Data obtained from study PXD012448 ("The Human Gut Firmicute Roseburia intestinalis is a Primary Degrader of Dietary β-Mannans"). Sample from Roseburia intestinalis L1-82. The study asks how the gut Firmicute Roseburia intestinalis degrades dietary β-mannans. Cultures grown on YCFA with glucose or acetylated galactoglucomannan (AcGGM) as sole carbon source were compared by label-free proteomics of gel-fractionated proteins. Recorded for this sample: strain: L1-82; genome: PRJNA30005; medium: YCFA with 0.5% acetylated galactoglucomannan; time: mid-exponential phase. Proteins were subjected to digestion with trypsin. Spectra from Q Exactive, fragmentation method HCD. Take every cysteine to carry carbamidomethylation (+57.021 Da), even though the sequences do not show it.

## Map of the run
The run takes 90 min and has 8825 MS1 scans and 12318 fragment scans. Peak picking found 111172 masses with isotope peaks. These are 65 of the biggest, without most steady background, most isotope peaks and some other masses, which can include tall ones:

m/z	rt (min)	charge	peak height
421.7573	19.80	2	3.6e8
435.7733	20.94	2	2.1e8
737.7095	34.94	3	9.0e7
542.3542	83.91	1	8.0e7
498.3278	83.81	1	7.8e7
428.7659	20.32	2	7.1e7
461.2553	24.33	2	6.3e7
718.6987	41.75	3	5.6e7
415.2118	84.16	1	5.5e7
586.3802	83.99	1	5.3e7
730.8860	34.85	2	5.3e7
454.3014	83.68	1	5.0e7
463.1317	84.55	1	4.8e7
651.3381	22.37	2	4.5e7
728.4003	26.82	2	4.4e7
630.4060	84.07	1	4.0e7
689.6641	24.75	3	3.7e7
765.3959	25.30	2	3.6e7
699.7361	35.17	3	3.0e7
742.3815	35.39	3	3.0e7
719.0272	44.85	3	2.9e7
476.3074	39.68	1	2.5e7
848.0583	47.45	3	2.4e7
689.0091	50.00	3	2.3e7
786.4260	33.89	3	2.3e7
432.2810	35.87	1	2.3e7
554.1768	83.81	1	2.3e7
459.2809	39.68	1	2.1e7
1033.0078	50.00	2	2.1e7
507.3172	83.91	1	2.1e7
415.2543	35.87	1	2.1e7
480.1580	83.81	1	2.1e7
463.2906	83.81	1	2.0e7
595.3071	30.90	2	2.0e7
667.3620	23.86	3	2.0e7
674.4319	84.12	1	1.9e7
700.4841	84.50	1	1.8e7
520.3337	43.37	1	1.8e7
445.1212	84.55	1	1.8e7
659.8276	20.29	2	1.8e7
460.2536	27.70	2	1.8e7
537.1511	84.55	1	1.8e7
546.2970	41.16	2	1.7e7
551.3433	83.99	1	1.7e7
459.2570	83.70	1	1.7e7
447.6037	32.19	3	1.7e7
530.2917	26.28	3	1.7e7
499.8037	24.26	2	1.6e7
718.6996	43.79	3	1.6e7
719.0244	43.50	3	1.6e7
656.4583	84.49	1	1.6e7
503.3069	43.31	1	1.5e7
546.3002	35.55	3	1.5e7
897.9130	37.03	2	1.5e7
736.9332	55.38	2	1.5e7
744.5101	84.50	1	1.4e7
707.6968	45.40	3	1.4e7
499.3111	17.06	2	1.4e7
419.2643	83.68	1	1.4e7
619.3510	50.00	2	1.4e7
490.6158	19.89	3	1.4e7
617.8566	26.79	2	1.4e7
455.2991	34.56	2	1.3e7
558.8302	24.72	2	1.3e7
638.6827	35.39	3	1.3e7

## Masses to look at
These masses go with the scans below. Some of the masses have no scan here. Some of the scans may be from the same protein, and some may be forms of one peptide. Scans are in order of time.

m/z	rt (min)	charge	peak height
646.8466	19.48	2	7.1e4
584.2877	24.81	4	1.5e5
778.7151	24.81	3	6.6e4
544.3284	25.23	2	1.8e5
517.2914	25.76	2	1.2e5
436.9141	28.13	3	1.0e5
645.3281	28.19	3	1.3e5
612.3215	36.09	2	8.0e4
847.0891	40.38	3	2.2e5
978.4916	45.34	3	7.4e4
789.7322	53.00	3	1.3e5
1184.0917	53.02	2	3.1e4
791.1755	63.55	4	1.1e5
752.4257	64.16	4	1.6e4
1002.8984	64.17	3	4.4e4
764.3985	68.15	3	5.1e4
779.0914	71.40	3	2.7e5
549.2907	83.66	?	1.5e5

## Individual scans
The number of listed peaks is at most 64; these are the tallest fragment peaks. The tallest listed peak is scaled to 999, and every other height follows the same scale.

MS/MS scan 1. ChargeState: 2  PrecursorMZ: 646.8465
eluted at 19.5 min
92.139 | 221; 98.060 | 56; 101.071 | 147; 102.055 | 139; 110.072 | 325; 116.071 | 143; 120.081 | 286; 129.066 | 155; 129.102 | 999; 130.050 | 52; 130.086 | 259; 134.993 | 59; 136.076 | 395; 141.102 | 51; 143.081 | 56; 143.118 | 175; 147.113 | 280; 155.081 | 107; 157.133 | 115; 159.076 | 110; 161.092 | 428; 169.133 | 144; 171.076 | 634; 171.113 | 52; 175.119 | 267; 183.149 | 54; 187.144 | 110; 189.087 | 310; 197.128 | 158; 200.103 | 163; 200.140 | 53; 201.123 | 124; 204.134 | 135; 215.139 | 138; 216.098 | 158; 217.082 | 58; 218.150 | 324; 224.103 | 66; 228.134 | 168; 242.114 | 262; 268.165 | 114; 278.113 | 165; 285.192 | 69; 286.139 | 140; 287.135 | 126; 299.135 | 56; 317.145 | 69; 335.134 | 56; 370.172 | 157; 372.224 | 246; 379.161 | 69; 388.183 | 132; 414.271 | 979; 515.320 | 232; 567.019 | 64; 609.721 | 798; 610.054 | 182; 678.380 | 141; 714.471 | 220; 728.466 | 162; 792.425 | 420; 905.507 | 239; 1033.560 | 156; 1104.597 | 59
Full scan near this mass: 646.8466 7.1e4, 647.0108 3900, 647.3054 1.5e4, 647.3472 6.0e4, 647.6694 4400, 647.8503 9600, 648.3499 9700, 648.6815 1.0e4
Match: TSAGAINYTPVAK (confidence 99%)
Annotated peaks:
mz,ion
101.071,AG-CO internal
129.066,AG internal
129.102,y1-H2O
130.086,y1-NH3
136.076,imm(Y)
143.118,VA-CO internal
147.113,y1
159.076,SA internal
161.092,a2
169.133,PV-CO internal
171.076,b2-H2O
171.113,VA internal
189.087,b2
197.128,PV internal
200.103,AGA internal
200.140,y2-H2O
201.123,y2-NH3
216.098,SAG internal
218.150,y2
228.134,IN internal
242.114,b3-H2O
268.165,PVA internal
278.113,NY internal
287.135,SAGA internal
299.135,b4-H2O
317.145,b4
370.172,b5-H2O
379.161,NYT internal
388.183,b5
414.271,y4
515.320,y5
678.380,y6
792.425,y7
905.507,y8
1033.560,y10
1104.597,y11

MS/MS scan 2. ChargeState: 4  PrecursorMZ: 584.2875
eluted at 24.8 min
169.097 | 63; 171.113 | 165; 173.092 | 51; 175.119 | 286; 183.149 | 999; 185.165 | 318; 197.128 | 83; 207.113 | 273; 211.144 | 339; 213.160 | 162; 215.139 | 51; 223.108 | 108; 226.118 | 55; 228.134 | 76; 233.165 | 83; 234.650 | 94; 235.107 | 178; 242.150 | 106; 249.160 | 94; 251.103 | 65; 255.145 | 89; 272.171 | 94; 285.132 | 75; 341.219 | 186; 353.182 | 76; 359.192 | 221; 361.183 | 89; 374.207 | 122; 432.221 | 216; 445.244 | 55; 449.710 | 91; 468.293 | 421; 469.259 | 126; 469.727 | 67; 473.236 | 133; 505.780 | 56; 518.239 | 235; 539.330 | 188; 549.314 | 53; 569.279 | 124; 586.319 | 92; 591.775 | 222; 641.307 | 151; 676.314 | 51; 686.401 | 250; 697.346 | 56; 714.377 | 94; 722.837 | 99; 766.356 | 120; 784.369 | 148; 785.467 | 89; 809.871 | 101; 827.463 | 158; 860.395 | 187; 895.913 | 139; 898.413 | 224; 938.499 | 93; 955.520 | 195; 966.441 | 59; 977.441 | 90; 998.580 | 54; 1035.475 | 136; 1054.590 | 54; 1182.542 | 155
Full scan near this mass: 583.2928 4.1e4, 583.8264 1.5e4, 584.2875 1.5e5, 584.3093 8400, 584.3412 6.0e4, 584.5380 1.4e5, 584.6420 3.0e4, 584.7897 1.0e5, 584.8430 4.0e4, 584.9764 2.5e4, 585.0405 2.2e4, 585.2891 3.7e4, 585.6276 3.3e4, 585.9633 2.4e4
Match: AVPIYATSSYVFHNSQHAADR (confidence 99%)
Annotated peaks:
mz,ion
171.113,b2
175.119,y1
361.183,y3
374.207,PIY internal
432.221,y4
445.244,PIYA internal
449.710,y8^2
518.239,y9^2
569.279,y5
591.775,y10^2
641.307,y11^2
722.837,y12^2
766.356,y13^2
784.369,y7
809.871,y14^2
860.395,y15^2
895.913,y16^2
898.413,y8
977.441,y17^2
1035.475,y9
1182.542,y10

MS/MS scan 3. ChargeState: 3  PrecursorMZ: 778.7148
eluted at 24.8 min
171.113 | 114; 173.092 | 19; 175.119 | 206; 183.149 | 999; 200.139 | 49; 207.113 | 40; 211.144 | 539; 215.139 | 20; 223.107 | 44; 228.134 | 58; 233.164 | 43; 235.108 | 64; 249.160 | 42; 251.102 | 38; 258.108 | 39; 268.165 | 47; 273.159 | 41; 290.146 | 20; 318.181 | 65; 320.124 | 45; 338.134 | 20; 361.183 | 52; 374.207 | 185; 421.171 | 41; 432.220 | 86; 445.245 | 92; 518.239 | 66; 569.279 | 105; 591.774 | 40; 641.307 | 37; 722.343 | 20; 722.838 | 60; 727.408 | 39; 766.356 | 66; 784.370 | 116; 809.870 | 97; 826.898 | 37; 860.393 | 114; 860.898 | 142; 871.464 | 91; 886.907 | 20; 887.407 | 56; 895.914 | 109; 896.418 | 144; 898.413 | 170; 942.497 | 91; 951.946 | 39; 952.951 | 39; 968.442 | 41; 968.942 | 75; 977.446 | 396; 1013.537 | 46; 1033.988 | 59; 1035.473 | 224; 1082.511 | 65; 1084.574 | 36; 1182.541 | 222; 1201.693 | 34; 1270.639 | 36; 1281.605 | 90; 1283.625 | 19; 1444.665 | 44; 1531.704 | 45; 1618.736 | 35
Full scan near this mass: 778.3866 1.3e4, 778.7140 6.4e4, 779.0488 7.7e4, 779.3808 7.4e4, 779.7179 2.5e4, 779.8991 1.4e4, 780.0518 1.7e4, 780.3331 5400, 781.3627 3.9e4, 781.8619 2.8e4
The same neutral mass as scan 2, at another charge and at about the same time. Recurring here: scan 2's y10^2, y11^2, y12^2, y13^2, y14^2, y15^2, y16^2 and y17^2.
Match: AVPIYATSSYVFHNSQHAADR (confidence 99%)
Annotated peaks:
mz,ion
171.113,b2
173.092,AT internal
175.119,y1
183.149,PI-CO internal
207.113,YA-CO internal
211.144,PI internal
223.107,SY-CO internal
235.108,YA internal
251.102,SY internal
258.108,AAD internal
268.165,b3
290.146,y2
320.124,SSY-H2O internal
338.134,SSY internal
361.183,y3
374.207,PIY internal
432.220,y4
445.245,PIYA internal
518.239,y9^2
569.279,y5
591.774,y10^2
641.307,y11^2
722.838,y12^2
766.356,y13^2
784.370,y7
809.870,y14^2
860.393,y15^2
860.898,y15^2 iso1
886.907,y16-H2O^2
887.407,y16-NH3^2
895.914,y16^2
896.418,y16^2 iso1
898.413,y8
968.442,y17-H2O^2
968.942,y17-H2O^2 iso1
977.446,y17^2
1033.988,y18^2
1035.473,y9
1082.511,y19^2
1182.541,y10
1281.605,y11
1444.665,y12
1531.704,y13
1618.736,y14
Further peaks fit a co-eluting peptide: SSIGEAAAGSPVNLER/2 at m/z 779.40, with y6 727.408, y8 871.464, y9 942.497, y10 1013.537, y11 1084.574, y13 1270.639

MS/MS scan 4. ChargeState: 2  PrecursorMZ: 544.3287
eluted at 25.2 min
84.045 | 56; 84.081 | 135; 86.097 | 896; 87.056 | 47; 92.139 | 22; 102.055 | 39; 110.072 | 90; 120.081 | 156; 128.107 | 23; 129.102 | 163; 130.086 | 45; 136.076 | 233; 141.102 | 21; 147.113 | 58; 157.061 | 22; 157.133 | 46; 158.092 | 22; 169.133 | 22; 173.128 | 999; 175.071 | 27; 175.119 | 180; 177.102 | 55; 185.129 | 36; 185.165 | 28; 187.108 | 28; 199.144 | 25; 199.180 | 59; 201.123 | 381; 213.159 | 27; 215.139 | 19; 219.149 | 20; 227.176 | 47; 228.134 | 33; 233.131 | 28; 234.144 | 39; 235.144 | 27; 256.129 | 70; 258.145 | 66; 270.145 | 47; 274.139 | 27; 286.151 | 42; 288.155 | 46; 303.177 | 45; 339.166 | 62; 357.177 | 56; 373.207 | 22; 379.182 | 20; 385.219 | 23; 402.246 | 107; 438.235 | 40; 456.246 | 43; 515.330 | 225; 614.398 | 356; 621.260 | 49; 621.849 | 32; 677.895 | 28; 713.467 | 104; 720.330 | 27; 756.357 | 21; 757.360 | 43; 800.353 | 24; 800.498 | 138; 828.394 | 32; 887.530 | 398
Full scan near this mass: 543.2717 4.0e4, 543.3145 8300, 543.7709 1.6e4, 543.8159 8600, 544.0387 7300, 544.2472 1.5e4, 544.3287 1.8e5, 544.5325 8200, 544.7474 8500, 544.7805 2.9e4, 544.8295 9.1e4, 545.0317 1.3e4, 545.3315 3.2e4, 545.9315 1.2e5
Match: SLSSVVIVQR (confidence 99%)
Annotated peaks:
mz,ion
84.045,imm(Q-NH3)
86.097,imm(L/I)
157.061,SS-H2O internal
158.092,y1-NH3
173.128,a2
175.071,SS internal
175.119,y1
185.165,VI-CO internal
187.108,SV internal
199.144,VV internal
201.123,b2
213.159,VI internal
228.134,VQ internal
256.129,SSV-H2O internal
270.145,b3-H2O
274.139,SSV internal
286.151,y2-NH3
288.155,b3
303.177,y2
357.177,b4-H2O
373.207,SSVV internal
385.219,y3-NH3
402.246,y3
456.246,b5-H2O
515.330,y4
614.398,y5
713.467,y6
800.498,y7
887.530,y8

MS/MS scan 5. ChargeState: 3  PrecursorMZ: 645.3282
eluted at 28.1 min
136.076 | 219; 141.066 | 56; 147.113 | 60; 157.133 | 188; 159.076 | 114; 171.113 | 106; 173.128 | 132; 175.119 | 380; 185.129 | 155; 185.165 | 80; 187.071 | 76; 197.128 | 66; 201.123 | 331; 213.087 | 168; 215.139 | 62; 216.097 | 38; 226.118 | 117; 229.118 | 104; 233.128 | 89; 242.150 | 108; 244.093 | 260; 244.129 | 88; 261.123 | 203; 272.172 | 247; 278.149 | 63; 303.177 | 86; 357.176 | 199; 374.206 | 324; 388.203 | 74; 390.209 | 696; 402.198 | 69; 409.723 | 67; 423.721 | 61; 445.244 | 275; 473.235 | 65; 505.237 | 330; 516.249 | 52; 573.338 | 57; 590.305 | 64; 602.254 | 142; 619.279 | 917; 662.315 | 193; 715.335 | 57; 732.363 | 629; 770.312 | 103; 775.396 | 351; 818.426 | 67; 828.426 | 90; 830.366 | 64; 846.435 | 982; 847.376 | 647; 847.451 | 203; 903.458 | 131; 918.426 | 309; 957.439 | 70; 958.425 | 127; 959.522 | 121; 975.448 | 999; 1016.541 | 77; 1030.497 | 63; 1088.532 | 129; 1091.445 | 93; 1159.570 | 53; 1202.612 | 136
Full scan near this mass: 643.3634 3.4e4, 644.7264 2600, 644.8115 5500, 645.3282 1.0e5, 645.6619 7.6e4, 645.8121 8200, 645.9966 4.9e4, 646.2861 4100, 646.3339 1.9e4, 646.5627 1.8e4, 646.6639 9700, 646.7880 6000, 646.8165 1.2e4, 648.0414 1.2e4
Match: ASDKPYLALGADLNDSQR (confidence 99%)
Annotated peaks:
mz,ion
136.076,imm(Y)
141.066,b2-H2O
157.133,LA-CO internal
159.076,b2
171.113,LG internal
175.119,y1
185.129,LA internal
187.071,AD internal
201.123,DL-CO internal
216.097,SQ internal
229.118,DL internal
233.128,PY-CO internal
242.150,ALG internal
244.093,GAD internal
244.129,DK internal
261.123,PY internal
303.177,y2
357.176,LGAD internal
374.206,a4
388.203,b7^2
390.209,y3
402.198,b4
423.721,b8^2
445.244,PYLA internal
505.237,y4
602.254,y5-NH3
619.279,y5
662.315,b6
715.335,y6-NH3
732.363,y6
775.396,b7
828.426,b8-H2O
830.366,y7-NH3
846.435,b8
918.426,y8
957.439,y9-H2O
958.425,y9-NH3
959.522,b9
975.448,y9
1016.541,b10
1088.532,y10
1159.570,y11
1202.612,b12

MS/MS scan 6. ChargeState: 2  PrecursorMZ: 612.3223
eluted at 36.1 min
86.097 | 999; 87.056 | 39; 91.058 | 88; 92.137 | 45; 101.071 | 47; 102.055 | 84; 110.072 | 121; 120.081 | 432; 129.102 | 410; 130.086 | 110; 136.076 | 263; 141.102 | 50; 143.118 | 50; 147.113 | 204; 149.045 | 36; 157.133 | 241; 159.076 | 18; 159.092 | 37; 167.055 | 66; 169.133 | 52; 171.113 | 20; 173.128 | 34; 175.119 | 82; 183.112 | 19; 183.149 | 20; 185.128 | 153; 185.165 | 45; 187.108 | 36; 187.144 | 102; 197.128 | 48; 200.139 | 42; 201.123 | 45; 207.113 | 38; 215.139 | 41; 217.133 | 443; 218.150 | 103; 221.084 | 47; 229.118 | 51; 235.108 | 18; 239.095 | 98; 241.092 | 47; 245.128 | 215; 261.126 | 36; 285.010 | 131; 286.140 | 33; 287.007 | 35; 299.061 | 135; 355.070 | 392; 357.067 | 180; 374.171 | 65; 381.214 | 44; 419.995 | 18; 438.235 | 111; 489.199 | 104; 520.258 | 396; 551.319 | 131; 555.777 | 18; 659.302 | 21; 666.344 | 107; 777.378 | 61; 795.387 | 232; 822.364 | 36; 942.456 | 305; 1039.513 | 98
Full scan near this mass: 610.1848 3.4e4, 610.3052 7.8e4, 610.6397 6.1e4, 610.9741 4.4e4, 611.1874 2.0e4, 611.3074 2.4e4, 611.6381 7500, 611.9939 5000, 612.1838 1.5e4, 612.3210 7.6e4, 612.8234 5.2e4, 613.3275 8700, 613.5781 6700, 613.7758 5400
Match: LAPFEDLGYAK (confidence 99%)
Annotated peaks:
mz,ion
86.097,imm(L/I)
102.055,imm(E)
120.081,imm(F)
129.102,y1-H2O
130.086,y1-NH3
136.076,imm(Y)
143.118,LG-CO internal
147.113,y1
157.133,a2
171.113,LG internal
185.128,b2
200.139,y2-H2O
201.123,y2-NH3
207.113,YA-CO internal
217.133,PF-CO internal
218.150,y2
229.118,DL internal
235.108,YA internal
245.128,PF internal
286.140,DLG internal
374.171,PFE internal
381.214,y3
438.235,y4
489.199,PFED internal
520.258,y9^2
551.319,y5
555.777,y10^2
659.302,PFEDLG internal
666.344,y6
777.378,y7-H2O
795.387,y7
942.456,y8
1039.513,y9

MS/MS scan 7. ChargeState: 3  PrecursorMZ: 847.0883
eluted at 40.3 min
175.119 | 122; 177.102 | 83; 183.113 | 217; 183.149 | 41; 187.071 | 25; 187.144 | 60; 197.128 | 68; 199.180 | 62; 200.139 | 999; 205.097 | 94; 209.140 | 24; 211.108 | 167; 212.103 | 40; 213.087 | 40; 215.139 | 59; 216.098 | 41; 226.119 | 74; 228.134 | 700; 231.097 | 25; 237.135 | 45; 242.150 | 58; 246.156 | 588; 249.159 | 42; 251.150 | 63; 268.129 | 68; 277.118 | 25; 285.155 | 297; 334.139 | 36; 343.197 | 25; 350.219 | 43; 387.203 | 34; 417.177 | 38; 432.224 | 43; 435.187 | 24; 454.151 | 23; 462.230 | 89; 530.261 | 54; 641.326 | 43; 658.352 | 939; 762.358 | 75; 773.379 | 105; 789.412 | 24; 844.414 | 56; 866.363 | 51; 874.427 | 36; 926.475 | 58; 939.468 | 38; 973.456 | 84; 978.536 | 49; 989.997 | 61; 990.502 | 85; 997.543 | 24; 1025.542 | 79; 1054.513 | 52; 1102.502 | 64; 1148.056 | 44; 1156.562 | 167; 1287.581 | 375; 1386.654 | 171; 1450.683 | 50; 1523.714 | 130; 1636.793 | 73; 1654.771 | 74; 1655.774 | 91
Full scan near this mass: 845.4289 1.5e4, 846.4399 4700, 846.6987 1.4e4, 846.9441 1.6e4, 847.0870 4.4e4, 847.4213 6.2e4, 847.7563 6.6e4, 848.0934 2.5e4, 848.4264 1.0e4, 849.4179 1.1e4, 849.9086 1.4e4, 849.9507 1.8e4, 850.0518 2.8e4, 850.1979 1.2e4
Match: NLGFETLQLHVGQEEADPVTDAR (confidence 99%)
Annotated peaks:
mz,ion
175.119,y1
177.102,GF-CO internal
187.071,AD internal
187.144,TL-CO internal
197.128,PV internal
200.139,a2
205.097,GF internal
209.140,HV-CO internal
211.108,b2-NH3
213.087,DP internal
215.139,TL internal
228.134,b2
231.097,ET internal
237.135,HV internal
242.150,LQ internal
246.156,y2
251.150,LH internal
268.129,b3-NH3
277.118,FE internal
285.155,b3
334.139,GFE internal
343.197,TLQ internal
350.219,LHV internal
432.224,b4
435.187,GFET internal
462.230,y4
641.326,y6-NH3
658.352,y6
762.358,y14^2
773.379,y7
844.414,y8
939.468,y17^2
973.456,y9
1054.513,y19^2
1102.502,y10
1148.056,y21-NH3^2
1156.562,y21^2
1287.581,y12
1386.654,y13
1523.714,y14
1636.793,y15

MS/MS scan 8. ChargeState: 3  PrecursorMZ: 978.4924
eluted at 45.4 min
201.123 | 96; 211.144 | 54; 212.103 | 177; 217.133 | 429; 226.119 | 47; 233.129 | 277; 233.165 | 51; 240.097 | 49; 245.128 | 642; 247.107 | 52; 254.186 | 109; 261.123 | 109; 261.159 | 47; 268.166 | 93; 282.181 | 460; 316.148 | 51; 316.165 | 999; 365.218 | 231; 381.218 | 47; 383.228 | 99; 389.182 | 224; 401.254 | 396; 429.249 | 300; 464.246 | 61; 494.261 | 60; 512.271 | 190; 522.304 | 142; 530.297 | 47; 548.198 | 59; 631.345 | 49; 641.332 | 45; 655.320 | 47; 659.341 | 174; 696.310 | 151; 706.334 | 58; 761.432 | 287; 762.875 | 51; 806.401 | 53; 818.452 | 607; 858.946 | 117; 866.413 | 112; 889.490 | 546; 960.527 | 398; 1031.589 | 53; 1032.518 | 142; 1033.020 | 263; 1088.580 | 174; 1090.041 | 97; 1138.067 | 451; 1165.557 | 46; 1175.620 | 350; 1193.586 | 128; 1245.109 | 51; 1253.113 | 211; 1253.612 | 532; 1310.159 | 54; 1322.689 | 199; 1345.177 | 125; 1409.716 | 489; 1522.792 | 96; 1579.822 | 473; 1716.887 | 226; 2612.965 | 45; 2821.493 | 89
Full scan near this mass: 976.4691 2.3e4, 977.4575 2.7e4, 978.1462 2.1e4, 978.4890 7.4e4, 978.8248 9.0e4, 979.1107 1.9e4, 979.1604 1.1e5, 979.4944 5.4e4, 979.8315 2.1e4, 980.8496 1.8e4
Match: FPAITEPNPSYHGISFSQAAGPAAFVTR (confidence 99%)
Annotated peaks:
mz,ion
201.123,IS internal
212.103,PN internal
217.133,a2
226.119,AGP internal
245.128,b2
282.181,PAI internal
316.165,b3
381.218,y7^2
383.228,PAIT internal
401.254,a4
429.249,b4
512.271,PAITE internal
522.304,y4
530.297,b5
631.345,a6
641.332,b6-H2O
655.320,PSYHGI internal
659.341,b6
696.310,PNPSYH internal
706.334,b13^2
761.432,y7
762.875,b14^2
806.401,b15^2
818.452,y8
858.946,y17^2
889.490,y9
960.527,y10
1032.518,y20^2
1033.020,y20^2 iso1
1088.580,y11
1138.067,y22^2
1175.620,y12
1193.586,y23-H2O^2
1253.113,y24^2
1253.612,y24^2 iso1
1322.689,y13
1345.177,y26^2
1409.716,y14
1522.792,y15
1579.822,y16
1716.887,y17

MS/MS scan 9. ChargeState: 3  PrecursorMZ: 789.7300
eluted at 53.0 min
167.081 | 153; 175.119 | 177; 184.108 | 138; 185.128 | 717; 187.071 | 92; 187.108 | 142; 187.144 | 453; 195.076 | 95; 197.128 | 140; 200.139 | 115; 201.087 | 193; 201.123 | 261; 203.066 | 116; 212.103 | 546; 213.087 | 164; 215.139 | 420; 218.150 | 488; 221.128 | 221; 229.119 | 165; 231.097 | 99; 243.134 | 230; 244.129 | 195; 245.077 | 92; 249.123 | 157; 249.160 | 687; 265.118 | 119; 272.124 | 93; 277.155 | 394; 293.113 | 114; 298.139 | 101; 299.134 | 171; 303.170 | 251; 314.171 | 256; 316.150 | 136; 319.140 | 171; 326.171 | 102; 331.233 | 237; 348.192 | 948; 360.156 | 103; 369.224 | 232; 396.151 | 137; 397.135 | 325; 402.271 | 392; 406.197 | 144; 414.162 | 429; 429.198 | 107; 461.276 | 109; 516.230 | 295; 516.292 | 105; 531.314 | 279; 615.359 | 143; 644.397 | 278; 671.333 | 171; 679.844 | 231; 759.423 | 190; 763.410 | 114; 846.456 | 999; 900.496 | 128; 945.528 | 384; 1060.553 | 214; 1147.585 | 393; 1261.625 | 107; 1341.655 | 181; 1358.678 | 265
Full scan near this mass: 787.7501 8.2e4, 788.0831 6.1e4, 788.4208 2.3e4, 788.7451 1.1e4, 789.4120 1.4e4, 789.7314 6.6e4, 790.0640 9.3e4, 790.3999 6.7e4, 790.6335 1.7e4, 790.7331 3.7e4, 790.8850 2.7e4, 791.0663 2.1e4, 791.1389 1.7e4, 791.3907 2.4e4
Match: ALYIETFGNPNSDVSDIEAIAK (confidence 99%)
Annotated peaks:
mz,ion
184.108,NP-CO internal
185.128,b2
187.108,VS internal
200.139,y2-H2O
201.087,EA internal
201.123,y2-NH3
203.066,SD internal
212.103,NP internal
213.087,ET-H2O internal
215.139,IE-CO internal
218.150,y2
221.128,TF-CO internal
229.119,DI internal
231.097,ET internal
243.134,IE internal
249.123,TF internal
249.160,LY-CO internal
277.155,LY internal
298.139,SDI-H2O internal
299.134,PNS internal
314.171,IEA internal
316.150,SDI internal
319.140,FGN internal
331.233,y3
348.192,b3
402.271,y4
406.197,YIE internal
414.162,PNSD internal
429.198,DIEA internal
461.276,b4
531.314,y5
644.397,y6
671.333,y13-NH3^2
679.844,y13^2
759.423,y7
846.456,y8
945.528,y9
1060.553,y10
1147.585,y11
1261.625,y12
1341.655,y13-NH3
1358.678,y13

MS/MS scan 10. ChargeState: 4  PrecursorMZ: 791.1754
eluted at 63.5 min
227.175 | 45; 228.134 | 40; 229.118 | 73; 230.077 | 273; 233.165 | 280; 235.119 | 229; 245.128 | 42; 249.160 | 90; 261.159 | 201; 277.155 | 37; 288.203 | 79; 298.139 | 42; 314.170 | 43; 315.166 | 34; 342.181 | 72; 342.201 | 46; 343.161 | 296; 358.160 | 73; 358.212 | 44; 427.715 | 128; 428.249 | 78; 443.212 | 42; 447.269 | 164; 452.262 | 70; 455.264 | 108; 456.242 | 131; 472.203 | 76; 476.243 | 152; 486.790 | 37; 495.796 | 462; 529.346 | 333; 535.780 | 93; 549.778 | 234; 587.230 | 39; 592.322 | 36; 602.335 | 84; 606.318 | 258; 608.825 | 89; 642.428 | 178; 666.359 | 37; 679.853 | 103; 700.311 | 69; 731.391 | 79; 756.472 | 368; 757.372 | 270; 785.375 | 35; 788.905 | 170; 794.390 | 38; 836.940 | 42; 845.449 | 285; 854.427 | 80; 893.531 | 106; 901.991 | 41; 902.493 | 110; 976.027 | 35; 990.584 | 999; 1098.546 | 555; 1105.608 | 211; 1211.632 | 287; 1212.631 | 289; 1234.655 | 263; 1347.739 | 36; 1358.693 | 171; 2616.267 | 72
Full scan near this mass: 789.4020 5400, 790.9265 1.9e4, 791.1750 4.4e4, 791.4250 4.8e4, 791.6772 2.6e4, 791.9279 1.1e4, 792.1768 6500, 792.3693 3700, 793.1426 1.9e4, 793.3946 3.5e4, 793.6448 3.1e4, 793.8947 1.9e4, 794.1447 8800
Match: LAEEKGEPPFLFILDNIEDPHNLGAIIR via the M+1 peak (confidence 99%)
Annotated peaks:
mz,ion
227.175,IL internal
228.134,NI internal
229.118,LD internal
230.077,DN internal
233.165,FL-CO internal
235.119,PH internal
245.128,PF internal
261.159,FL internal
277.155,b5-H2O^2
288.203,y2
314.170,b3
315.166,EKG internal
342.181,PPF internal
342.201,ILD internal
343.161,LDN internal
358.160,IED internal
358.212,PFL internal
427.715,b8^2
443.212,b4
447.269,y8^2
455.264,PPFL internal
456.242,ILDN internal
472.203,DNIE internal
476.243,b9^2
495.796,y9^2
529.346,y5
549.778,b10^2
602.335,PPFLF internal
606.318,b11^2
608.825,y11-H2O^2
642.428,y6
679.853,b12^2
731.391,y13^2
756.472,y7
757.372,b7
788.905,y14^2
836.940,y15-NH3^2
845.449,y15^2
854.427,b8
893.531,y8
901.991,y16^2
902.493,y16^2 iso1
990.584,y9
1098.546,b10
1105.608,y10
1211.632,b11
1212.631,b11 iso1
1234.655,y11
1347.739,y12
1358.693,b12

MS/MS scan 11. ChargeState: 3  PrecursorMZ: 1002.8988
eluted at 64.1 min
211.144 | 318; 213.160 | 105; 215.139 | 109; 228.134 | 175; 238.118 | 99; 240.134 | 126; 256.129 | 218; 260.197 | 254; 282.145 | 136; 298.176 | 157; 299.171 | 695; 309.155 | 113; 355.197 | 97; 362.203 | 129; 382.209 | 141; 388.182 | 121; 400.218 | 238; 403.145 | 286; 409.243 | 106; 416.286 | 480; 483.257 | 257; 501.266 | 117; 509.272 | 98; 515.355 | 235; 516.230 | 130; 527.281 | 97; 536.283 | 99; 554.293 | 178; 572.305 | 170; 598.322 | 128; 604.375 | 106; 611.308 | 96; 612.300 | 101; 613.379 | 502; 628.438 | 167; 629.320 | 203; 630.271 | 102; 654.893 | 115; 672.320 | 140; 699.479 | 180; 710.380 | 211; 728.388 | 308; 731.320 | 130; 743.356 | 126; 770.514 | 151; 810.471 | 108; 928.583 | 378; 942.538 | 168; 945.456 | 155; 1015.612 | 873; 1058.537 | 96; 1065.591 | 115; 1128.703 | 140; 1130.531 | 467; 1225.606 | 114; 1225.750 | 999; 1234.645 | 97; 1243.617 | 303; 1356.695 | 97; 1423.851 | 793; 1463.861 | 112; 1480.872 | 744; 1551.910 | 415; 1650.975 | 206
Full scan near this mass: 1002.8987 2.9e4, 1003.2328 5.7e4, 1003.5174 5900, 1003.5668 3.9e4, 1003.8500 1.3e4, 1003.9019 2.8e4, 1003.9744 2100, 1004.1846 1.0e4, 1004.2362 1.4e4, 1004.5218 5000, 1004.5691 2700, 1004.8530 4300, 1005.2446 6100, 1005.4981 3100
Match: NALTTAGVTDADIIVAGPTPISGTAALVGVLK (confidence 99%)
Annotated peaks:
mz,ion
211.144,PI internal
213.160,IV internal
215.139,LT internal
228.134,AGV internal
238.118,GPT-H2O internal
256.129,GPT internal
260.197,y2
282.145,b3-NH3
298.176,PIS internal
299.171,b3
355.197,PISG internal
382.209,b4-H2O
400.218,b4
403.145,TDAD internal
409.243,PTPI internal
416.286,y4
483.257,b5-H2O
501.266,b5
515.355,y5
527.281,PISGTA internal
554.293,b6-H2O
572.305,b6
604.375,y13-H2O^2
611.308,b7-H2O
612.300,b7-NH3
613.379,y13^2
628.438,y6
629.320,b7
654.893,y14-H2O^2
699.479,y7
710.380,b8-H2O
728.388,b8
770.514,y8
928.583,y10
1015.612,y11
1128.703,y12
1130.531,b12
1225.606,b13-H2O
1225.750,y13
1243.617,b13
1356.695,b14
1423.851,y15
1480.872,y16
1551.910,y17
1650.975,y18

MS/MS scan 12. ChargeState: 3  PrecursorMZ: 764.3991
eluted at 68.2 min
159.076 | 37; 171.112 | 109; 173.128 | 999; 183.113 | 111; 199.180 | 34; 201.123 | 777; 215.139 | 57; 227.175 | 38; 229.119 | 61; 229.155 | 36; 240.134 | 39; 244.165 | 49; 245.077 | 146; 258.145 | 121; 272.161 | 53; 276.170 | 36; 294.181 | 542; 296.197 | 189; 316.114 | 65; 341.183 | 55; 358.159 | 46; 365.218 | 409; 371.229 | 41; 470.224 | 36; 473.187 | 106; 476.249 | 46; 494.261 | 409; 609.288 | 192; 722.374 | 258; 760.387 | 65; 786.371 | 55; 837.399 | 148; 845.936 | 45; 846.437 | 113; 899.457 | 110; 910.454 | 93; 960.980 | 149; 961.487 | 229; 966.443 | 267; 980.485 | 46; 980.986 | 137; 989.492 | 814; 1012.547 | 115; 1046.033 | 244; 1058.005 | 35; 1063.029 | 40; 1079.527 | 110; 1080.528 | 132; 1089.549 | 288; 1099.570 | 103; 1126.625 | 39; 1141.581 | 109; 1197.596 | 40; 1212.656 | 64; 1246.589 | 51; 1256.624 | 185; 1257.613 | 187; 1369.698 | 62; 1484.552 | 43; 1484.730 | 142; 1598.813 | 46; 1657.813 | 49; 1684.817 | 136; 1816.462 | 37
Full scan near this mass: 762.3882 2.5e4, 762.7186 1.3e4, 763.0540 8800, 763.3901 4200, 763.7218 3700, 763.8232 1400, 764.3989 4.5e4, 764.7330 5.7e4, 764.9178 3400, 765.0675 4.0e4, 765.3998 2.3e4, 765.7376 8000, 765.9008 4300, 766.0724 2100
Match: LSIGTENIRDIIEDLDEAFK (confidence 99%)
Annotated peaks:
mz,ion
159.076,GT internal
171.112,IG internal
173.128,a2
183.113,y3^2
199.180,II-CO internal
201.123,b2
227.175,II internal
229.119,DI internal
240.134,SIG-H2O internal
245.077,ED internal
258.145,SIG internal
272.161,IGT internal
276.170,y2-H2O
294.181,y2
296.197,b3-H2O
316.114,DEA internal
358.159,IED internal
365.218,y3
371.229,b4
473.187,EDLD internal
476.249,y4-H2O
494.261,y4
609.288,y5
722.374,y6
837.399,y7
845.936,y14^2
899.457,b16^2
910.454,y15^2
960.980,y16^2
961.487,y16^2 iso1
966.443,y8
980.485,y17-H2O^2
980.986,y17-NH3^2
989.492,y17^2
1046.033,y18^2
1079.527,y9
1080.528,y9 iso1
1089.549,y19^2
1099.570,b10
1212.656,b11

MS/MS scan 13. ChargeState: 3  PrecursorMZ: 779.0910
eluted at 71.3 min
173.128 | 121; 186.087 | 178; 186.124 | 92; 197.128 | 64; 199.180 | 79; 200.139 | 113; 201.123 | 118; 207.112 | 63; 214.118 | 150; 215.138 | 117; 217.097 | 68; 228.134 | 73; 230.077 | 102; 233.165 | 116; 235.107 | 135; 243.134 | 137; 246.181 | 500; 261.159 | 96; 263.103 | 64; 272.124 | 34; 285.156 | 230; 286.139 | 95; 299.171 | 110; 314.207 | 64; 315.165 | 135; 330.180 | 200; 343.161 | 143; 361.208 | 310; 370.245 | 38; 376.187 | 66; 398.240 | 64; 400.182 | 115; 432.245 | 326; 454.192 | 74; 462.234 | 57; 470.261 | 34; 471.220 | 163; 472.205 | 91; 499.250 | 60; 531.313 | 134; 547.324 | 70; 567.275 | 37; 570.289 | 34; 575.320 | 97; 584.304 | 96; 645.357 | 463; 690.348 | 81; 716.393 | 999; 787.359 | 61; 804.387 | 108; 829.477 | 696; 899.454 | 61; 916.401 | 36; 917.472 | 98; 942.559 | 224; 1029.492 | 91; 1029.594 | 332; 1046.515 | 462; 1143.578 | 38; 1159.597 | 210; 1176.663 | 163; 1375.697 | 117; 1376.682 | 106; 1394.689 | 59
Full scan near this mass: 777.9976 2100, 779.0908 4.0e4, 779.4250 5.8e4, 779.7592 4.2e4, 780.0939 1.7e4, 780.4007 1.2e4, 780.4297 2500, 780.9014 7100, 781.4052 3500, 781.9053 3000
Match: AKDFIDNLEIFSLLANVADVK (confidence 99%)
Annotated peaks:
mz,ion
173.128,SL-CO internal
186.087,AN internal
186.124,NV-CO internal
200.139,b2
201.123,SL internal
207.112,FS-CO internal
214.118,NV internal
215.138,LE-CO internal
217.097,FS-H2O internal
228.134,NL internal
230.077,DN internal
233.165,FI-CO internal
235.107,FS internal
243.134,LE internal
246.181,y2
261.159,FI internal
263.103,DF internal
285.156,ANV internal
286.139,VAD internal
299.171,LAN internal
314.207,SLL internal
315.165,b3
343.161,IDN internal
361.208,y3
376.187,DFI internal
398.240,LANV internal
400.182,NVAD internal
432.245,y4
462.234,b4
470.261,NLEI internal
472.205,DNLE internal
531.313,y5
547.324,a5
575.320,b5
645.357,y6
690.348,b6
716.393,y7
787.359,b7-NH3
804.387,b7
829.477,y8
899.454,b8-H2O
917.472,b8
942.559,y9
1029.492,b9-NH3
1029.594,y10
1046.515,b9
1159.597,b10
1176.663,y11
1375.697,b12-H2O
1376.682,b12-NH3

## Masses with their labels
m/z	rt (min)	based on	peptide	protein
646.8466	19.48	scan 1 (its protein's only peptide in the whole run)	TSAGAINYTPVAK	RNA methyltransferase, TrmH family, group 3 (C7GEZ2) (rests on one peptide)
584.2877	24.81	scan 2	AVPIYATSSYVFHNSQHAADR	L-methionine gamma-lyase (C7GAZ7)
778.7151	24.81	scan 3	AVPIYATSSYVFHNSQHAADR	L-methionine gamma-lyase (C7GAZ7)
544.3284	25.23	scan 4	SLSSVVIVQR	DUF1002 domain-containing protein (C7G6H8)
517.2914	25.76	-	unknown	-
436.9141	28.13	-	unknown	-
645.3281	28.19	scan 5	ASDKPYLALGADLNDSQR	DUF1002 domain-containing protein (C7G6H8)
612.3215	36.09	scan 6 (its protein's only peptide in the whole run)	LAPFEDLGYAK	Putative phosphoribosylaminoimidazole carboxylase (C7G7H9) (rests on one peptide)
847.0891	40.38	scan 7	NLGFETLQLHVGQEEADPVTDAR	L-methionine gamma-lyase (C7GAZ7)
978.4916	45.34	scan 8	FPAITEPNPSYHGISFSQAAGPAAFVTR	L-methionine gamma-lyase (C7GAZ7)
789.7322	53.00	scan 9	ALYIETFGNPNSDVSDIEAIAK	L-methionine gamma-lyase (C7GAZ7)
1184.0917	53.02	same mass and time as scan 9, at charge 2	ALYIETFGNPNSDVSDIEAIAK	L-methionine gamma-lyase (C7GAZ7)
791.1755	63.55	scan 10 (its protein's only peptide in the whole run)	LAEEKGEPPFLFILDNIEDPHNLGAIIR via the M+1 peak	RNA methyltransferase, TrmH family, group 3 (C7GEZ2) (rests on one peptide)
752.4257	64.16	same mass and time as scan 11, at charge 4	NALTTAGVTDADIIVAGPTPISGTAALVGVLK	DUF1002 domain-containing protein (C7G6H8)
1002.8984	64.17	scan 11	NALTTAGVTDADIIVAGPTPISGTAALVGVLK	DUF1002 domain-containing protein (C7G6H8)
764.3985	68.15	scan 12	LSIGTENIRDIIEDLDEAFK	L-methionine gamma-lyase (C7GAZ7)
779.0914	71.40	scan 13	AKDFIDNLEIFSLLANVADVK	L-methionine gamma-lyase (C7GAZ7)
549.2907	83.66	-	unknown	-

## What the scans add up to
- Scans 1 and 10: 2 peptides of RNA methyltransferase, TrmH family, group 3 (RIL182_03100, C7GEZ2). These scans cover residues 90-117 and 144-156 of its 246 residues.
- Scans 2, 3, 7, 8, 9, 12 and 13: 6 peptides of L-methionine gamma-lyase (mgl_2, C7GAZ7). These scans cover residues 10-53, 157-178, 242-269, 362-382 and 413-432 of its 435 residues.
- Scans 4, 5 and 11: 3 peptides of DUF1002 domain-containing protein (RIL182_01082, C7G6H8). These scans cover residues 126-143, 187-196 and 219-250 of its 398 residues.